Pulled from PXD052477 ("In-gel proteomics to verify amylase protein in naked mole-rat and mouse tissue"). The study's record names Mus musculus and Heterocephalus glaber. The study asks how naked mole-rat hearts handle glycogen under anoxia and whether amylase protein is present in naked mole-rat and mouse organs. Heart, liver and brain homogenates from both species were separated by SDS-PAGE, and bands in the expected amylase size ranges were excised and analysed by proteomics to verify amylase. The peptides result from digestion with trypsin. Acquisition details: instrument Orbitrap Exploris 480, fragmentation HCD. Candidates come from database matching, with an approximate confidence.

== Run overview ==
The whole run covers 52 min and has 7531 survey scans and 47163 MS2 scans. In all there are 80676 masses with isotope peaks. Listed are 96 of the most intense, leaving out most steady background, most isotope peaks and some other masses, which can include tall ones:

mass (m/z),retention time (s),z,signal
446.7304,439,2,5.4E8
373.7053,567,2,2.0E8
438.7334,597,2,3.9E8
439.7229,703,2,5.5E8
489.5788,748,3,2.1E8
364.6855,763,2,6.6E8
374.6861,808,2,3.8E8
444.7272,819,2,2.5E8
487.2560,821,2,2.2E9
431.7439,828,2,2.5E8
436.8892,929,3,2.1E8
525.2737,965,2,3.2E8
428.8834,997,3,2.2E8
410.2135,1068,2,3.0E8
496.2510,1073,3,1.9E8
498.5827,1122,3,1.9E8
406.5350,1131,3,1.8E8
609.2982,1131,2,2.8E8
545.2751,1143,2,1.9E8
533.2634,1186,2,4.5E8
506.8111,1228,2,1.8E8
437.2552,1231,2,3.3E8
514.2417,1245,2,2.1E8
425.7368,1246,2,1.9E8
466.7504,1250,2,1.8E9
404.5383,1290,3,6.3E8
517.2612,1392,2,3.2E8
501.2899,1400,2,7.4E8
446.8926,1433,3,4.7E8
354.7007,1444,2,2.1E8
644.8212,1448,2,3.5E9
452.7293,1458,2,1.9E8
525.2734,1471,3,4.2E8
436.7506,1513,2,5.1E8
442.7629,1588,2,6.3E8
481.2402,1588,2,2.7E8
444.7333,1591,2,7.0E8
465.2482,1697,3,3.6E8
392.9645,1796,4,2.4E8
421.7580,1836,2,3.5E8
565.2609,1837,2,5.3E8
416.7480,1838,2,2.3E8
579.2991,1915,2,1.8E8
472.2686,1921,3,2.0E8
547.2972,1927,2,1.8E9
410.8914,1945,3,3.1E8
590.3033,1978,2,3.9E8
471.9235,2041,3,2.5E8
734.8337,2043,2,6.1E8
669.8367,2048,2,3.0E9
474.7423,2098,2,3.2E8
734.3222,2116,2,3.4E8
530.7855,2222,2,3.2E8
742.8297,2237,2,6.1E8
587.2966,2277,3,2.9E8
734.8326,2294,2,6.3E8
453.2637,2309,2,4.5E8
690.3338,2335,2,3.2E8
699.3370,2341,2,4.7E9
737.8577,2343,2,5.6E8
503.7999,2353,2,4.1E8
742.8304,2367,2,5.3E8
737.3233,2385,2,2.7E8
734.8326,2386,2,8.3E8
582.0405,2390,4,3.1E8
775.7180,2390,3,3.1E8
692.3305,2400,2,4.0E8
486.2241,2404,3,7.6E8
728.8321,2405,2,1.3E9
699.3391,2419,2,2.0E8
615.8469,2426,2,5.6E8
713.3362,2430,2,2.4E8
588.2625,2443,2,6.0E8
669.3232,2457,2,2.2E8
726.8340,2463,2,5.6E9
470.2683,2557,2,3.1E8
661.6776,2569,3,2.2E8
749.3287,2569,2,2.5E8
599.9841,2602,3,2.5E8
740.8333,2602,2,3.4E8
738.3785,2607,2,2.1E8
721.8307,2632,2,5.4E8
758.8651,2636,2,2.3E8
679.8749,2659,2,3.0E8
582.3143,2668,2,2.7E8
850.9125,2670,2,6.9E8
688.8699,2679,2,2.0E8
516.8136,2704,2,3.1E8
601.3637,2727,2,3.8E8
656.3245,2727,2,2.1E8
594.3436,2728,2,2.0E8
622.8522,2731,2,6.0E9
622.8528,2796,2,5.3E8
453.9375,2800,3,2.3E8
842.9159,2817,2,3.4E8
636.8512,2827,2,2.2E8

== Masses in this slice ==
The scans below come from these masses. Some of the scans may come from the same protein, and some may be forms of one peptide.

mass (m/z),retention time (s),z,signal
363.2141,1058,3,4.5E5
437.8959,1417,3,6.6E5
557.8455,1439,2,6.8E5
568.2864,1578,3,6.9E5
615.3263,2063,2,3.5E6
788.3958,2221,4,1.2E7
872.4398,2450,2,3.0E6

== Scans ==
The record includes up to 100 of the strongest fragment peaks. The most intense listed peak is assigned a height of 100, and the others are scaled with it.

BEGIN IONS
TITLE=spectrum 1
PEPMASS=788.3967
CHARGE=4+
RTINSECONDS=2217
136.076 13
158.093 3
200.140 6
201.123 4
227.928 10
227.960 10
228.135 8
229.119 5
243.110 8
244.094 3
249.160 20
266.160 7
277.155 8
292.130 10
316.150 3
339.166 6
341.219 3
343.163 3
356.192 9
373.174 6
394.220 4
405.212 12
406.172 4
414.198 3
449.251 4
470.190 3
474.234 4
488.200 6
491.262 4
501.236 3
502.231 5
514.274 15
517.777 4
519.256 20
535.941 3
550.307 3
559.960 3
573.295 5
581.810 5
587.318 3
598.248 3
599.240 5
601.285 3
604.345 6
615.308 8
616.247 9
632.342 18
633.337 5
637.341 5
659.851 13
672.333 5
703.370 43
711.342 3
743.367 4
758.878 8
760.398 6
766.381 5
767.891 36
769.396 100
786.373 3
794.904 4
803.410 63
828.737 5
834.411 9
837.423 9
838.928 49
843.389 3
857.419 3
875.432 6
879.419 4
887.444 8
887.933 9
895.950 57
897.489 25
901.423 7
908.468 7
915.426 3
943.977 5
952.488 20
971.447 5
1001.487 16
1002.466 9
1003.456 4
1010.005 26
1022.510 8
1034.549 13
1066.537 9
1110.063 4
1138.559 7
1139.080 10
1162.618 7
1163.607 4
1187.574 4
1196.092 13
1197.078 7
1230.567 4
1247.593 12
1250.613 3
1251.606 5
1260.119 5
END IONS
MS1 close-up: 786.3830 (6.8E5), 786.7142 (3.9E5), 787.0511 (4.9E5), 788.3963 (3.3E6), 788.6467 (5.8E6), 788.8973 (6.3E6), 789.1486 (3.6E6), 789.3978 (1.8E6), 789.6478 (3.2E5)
Potential peptides:
  IYQNIQDGSLDLNAAESGVQHKPSAPQGGR (prob. 99%)
Protein: Ras-related protein Rab-14 (Rab14, Q91V41, Mus musculus)
Matched peaks: 769.396 -> y8 | 803.410 -> y16^2 | 895.950 -> y18^2 | 838.928 -> y17^2 | 703.370 -> y14^2 | 767.891 -> y15^2 | 1010.005 -> y20^2 | 897.489 -> y9 | 249.160 -> a2 | 952.488 -> y19^2 | 519.256 -> b4 | 632.342 -> b5 | 514.274 -> y5 | 136.076 -> immonium Y | 659.851 -> y13^2 | 1196.092 -> y24^2 | 1034.549 -> y10 | 1247.593 -> b11 | 405.212 -> b3 | 292.130 -> int. YQ | 1002.466 -> b9-17 | 356.192 -> int. QNI | 1066.537 -> y21^2 | 243.110 -> int. QN | 228.135 -> int. NI | 615.308 -> b5-17 | 758.878 -> y15-18^2 | 887.444 -> y18-17^2 | 277.155 -> b2 | 1138.559 -> y23^2 | 1162.618 -> y11 | 266.160 -> int. HK | 200.140 -> int. NI-28 | 760.398 -> b6 | 604.345 -> a5 | 875.432 -> b7 | 373.174 -> int. DGSL | 1251.606 -> y25-17^2 | 229.119 -> int. LD | 943.977 -> y19-17^2 | 1260.119 -> y25^2 | 573.295 -> y11-17^2 | 502.231 -> b4-17 | 581.810 -> y11^2 | 1187.574 -> y24-17^2 | 406.172 -> int. YQN | 491.262 -> a4 | 201.123 -> int. SL | 743.367 -> b6-17 | 794.904 -> y16-17^2 | 517.777 -> y10^2 | 1230.567 -> b11-17 | 449.251 -> y9^2 | 1110.063 -> y22^2 | 394.220 -> int. QHK | 244.094 -> int. QD | 915.426 -> b8-17 | 535.941 -> y16^3 | 857.419 -> b7-18 | 343.163 -> int. DLN | 158.093 -> y1-17 | 414.198 -> int. IQDG | 316.150 -> int. SLD

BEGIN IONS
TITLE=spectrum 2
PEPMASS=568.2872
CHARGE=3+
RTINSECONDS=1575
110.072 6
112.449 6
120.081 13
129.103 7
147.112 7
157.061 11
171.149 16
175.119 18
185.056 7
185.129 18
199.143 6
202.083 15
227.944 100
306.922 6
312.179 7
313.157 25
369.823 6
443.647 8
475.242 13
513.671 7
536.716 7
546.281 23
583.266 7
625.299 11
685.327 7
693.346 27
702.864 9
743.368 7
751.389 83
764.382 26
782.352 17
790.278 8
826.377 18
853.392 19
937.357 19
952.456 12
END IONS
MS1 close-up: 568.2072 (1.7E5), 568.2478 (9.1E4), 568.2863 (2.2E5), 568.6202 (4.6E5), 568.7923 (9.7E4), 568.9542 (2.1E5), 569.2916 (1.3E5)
Potential peptides:
  SNPQRQDIAFAYHR (prob. 99%)
Protein: Annexin (GW7_00155, G5AWC0, Heterocephalus glaber)
Matched peaks: 751.389 -> y12^2 | 693.346 -> y5 | 764.382 -> y6 | 546.281 -> y4 | 185.129 -> int. IA | 175.119 -> y1 | 826.377 -> b7 | 202.083 -> b2 | 475.242 -> y3 | 120.081 -> immonium F | 702.864 -> y11^2 | 312.179 -> y2 | 185.056 -> b2-17 | 110.072 -> immonium H

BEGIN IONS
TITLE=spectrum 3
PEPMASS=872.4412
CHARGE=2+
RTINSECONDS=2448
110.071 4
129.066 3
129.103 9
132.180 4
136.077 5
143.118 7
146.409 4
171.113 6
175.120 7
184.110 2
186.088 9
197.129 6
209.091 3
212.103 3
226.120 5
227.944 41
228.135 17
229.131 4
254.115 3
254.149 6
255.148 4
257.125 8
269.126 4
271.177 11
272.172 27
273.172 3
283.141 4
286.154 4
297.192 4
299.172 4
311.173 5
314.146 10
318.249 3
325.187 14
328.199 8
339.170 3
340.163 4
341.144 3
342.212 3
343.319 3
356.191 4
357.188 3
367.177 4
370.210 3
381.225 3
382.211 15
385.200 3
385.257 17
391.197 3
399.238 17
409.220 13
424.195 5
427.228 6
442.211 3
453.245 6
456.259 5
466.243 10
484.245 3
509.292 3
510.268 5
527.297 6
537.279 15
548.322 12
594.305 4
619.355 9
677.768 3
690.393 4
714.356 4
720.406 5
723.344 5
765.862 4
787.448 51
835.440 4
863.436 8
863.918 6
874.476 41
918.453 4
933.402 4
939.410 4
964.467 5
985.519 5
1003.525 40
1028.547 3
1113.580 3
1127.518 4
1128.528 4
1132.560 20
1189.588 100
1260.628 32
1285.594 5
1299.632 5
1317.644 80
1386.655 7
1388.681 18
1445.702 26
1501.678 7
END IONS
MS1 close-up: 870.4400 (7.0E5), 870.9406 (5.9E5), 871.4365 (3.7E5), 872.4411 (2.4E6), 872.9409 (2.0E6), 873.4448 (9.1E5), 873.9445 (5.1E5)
Potential peptides:
  GLGAGAGAGEESPAAYLPR (prob. 75%)
Matched peaks: 1189.588 -> y11 | 1317.644 -> y13 | 787.448 -> y7 | 874.476 -> y8 | 1003.525 -> y9 | 1260.628 -> y12 | 272.172 -> y2 | 1445.702 -> y15 | 1132.560 -> y10 | 1388.681 -> y14 | 228.135 -> b3 | 399.238 -> a6 | 385.257 -> y3 | 537.279 -> b8-18 | 409.220 -> b6-18 | 548.322 -> y4 | 271.177 -> a4 | 466.243 -> b7-18 | 619.355 -> y5 | 186.088 -> int. GAG | 863.436 -> parent-18^2 | 257.125 -> int. GAGA | 328.199 -> a5 | 143.118 -> a2 | 175.120 -> y1 | 427.228 -> b6 | 171.113 -> b2 | 863.918 -> parent-17^2 | 456.259 -> a7 | 723.344 -> y15^2 | 985.519 -> y9-18 | 136.077 -> immonium Y | 1299.632 -> y13-18 | 356.191 -> b5 | 690.393 -> y6 | 939.410 -> b12-18 | 594.305 -> b9-18 | 714.356 -> y15-18^2 | 299.172 -> b4 | 255.148 -> y2-17 | 484.245 -> b7 | 129.066 -> int. GA

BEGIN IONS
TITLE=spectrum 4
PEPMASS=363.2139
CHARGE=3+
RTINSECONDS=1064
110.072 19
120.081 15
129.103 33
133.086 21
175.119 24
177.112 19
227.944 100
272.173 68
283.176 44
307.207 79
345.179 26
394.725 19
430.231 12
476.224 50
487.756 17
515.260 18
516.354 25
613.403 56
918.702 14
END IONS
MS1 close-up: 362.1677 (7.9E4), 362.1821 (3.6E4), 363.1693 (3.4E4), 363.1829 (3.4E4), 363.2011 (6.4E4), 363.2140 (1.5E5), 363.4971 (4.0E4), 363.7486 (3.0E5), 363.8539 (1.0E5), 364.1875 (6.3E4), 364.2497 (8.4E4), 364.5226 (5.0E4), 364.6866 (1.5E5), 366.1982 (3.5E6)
Potential peptides: unknown

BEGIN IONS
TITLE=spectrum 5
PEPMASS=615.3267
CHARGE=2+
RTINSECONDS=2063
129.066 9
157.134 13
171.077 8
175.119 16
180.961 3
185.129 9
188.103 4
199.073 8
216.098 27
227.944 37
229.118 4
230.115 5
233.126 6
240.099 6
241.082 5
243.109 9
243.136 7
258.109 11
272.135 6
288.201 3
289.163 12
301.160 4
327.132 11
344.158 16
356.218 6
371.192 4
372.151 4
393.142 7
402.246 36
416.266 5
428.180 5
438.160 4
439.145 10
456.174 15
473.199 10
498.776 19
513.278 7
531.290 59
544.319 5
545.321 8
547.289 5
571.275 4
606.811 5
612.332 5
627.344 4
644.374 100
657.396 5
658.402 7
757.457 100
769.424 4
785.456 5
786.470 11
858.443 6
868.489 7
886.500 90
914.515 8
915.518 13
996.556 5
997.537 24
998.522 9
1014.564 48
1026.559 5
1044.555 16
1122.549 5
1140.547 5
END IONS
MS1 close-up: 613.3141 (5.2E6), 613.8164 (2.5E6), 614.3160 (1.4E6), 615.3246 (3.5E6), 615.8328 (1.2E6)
Potential peptides:
  TNQELLEINR (prob. 99%)
Protein: a variant or close relative of Annexin (GW7_00155, G5AWC0, Heterocephalus glaber)
Matched peaks: 757.457 -> y6 | 644.374 -> y5 | 886.500 -> y7 | 531.290 -> y4 | 1014.564 -> y8 | 402.246 -> y3 | 216.098 -> b2 | 997.537 -> y8-17 | 498.776 -> y8-18^2 | 175.119 -> y1 | 344.158 -> b3 | 456.174 -> b4-17 | 289.163 -> y2 | 327.132 -> b3-17 | 258.109 -> int. QE | 473.199 -> b4 | 243.109 -> int. NQ | 199.073 -> b2-17 | 243.136 -> int. EL | 513.278 -> y4-18 | 868.489 -> y7-18 | 272.135 -> y2-17 | 240.099 -> int. QE-18 | 356.218 -> int. ELL | 606.811 -> parent-17^2 | 996.556 -> y8-18 | 230.115 -> int. QE-28 | 627.344 -> y5-17 | 371.192 -> int. QEL | 372.151 -> int. NQE | 188.103 -> a2

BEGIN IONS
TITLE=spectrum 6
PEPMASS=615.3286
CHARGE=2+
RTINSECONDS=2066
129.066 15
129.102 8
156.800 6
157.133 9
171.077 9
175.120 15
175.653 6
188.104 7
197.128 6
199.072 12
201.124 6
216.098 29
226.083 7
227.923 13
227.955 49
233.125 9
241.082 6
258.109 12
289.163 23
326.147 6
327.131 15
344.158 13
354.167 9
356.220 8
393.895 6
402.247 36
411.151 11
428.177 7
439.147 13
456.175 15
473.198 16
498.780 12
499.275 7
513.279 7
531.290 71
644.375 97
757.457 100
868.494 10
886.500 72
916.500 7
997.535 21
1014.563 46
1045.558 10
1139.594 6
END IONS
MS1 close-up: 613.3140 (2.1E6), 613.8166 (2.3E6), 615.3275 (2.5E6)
The same precursor as scan 5 and at about the same time. Shared peaks include scan 5's y1, y2, y3, y4, y5, y6, y7 and y8.
Potential peptides:
  TNQELLEINR (prob. 99%)
Protein: a variant or close relative of Annexin (GW7_00155, G5AWC0, Heterocephalus glaber)
Matched peaks: 757.457 -> y6 | 644.375 -> y5 | 886.500 -> y7 | 531.290 -> y4 | 1014.563 -> y8 | 402.247 -> y3 | 216.098 -> b2 | 289.163 -> y2 | 997.535 -> y8-17 | 473.198 -> b4 | 327.131 -> b3-17 | 175.120 -> y1 | 456.175 -> b4-17 | 344.158 -> b3 | 258.109 -> int. QE | 498.780 -> y8-18^2 | 199.072 -> b2-17 | 868.494 -> y7-18 | 356.220 -> int. ELL | 513.279 -> y4-18 | 499.275 -> y8-17^2 | 188.104 -> a2 | 326.147 -> b3-18

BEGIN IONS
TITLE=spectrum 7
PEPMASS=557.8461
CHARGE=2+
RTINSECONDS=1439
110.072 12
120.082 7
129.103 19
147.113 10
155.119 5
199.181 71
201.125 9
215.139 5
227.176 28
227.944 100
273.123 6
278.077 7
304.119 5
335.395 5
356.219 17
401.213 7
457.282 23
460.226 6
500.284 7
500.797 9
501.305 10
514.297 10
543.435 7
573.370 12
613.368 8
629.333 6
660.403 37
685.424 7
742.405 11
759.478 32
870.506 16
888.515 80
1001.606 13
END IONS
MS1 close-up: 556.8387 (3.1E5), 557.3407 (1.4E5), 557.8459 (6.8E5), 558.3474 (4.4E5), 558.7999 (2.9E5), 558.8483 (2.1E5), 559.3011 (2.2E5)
Potential peptides:
  IIEVSGQKIK (prob. 99%)
Protein: Ras-related protein Rab-14 (Rab14, Q91V41, Mus musculus)
Matched peaks: 888.515 -> y8 | 199.181 -> a2 | 660.403 -> y6 | 759.478 -> y7 | 227.176 -> b2 | 129.103 -> y1-18 | 356.219 -> b3 | 870.506 -> y8-18 | 1001.606 -> y9 | 573.370 -> y5 | 501.305 -> y9^2 | 147.113 -> y1 | 401.213 -> int. SGQK

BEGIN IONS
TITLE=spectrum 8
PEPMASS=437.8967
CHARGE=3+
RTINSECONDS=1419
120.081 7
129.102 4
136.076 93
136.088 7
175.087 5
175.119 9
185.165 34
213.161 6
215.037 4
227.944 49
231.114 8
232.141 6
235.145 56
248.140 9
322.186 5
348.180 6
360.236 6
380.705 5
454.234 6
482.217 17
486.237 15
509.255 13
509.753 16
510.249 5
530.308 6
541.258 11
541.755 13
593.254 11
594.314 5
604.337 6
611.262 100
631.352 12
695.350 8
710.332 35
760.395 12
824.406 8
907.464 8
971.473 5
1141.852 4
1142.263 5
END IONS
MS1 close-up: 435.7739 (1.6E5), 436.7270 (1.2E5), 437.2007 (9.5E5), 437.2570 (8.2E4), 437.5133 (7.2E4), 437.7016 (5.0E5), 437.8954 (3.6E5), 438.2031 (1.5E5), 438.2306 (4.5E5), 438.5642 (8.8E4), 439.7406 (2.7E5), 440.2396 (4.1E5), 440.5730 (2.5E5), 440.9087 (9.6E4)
Potential peptides:
  LVQFETSM(+15.99)KGR (prob. 99%)
Protein: Mitochondrial amidoxime reducing component 2 (Marc2, A0AAX6Q4F1, Heterocephalus glaber)
Matched peaks: 185.165 -> a2 | 486.237 -> y8^2 | 541.755 -> y9-17^2 | 631.352 -> y6-64 | 760.395 -> y7-64 | 541.258 -> y9-18^2 | 175.119 -> y1 | 907.464 -> y8-64 | 824.406 -> y7 | 695.350 -> y6 | 120.081 -> immonium F | 213.161 -> b2 | 348.180 -> y6^2 | 530.308 -> y5-64 | 232.141 -> y2 | 360.236 -> y3 | 971.473 -> y8 | 594.314 -> y5

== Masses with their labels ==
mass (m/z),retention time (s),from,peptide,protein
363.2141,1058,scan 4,unknown,-
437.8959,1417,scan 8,LVQFETSM(+15.99)KGR,Marc2
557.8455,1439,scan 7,IIEVSGQKIK,Rab14
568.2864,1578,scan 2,SNPQRQDIAFAYHR,Annexin (G5AWC0)
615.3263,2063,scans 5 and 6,TNQELLEINR,a variant or close relative of Annexin (G5AWC0)
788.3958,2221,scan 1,IYQNIQDGSLDLNAAESGVQHKPSAPQGGR,Rab14
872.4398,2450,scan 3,GLGAGAGAGEESPAAYLPR (uncertain),-

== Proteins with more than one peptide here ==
- Scans 1 and 7: 2 peptides of Ras-related protein Rab-14 (Rab14, Q91V41, Mus musculus). These scans cover residues 52-61 and 172-201 of its 215 residues.
- Scans 2, 5 and 6: 2 peptides of Annexin (GW7_00155, G5AWC0, Heterocephalus glaber) or of its close relatives.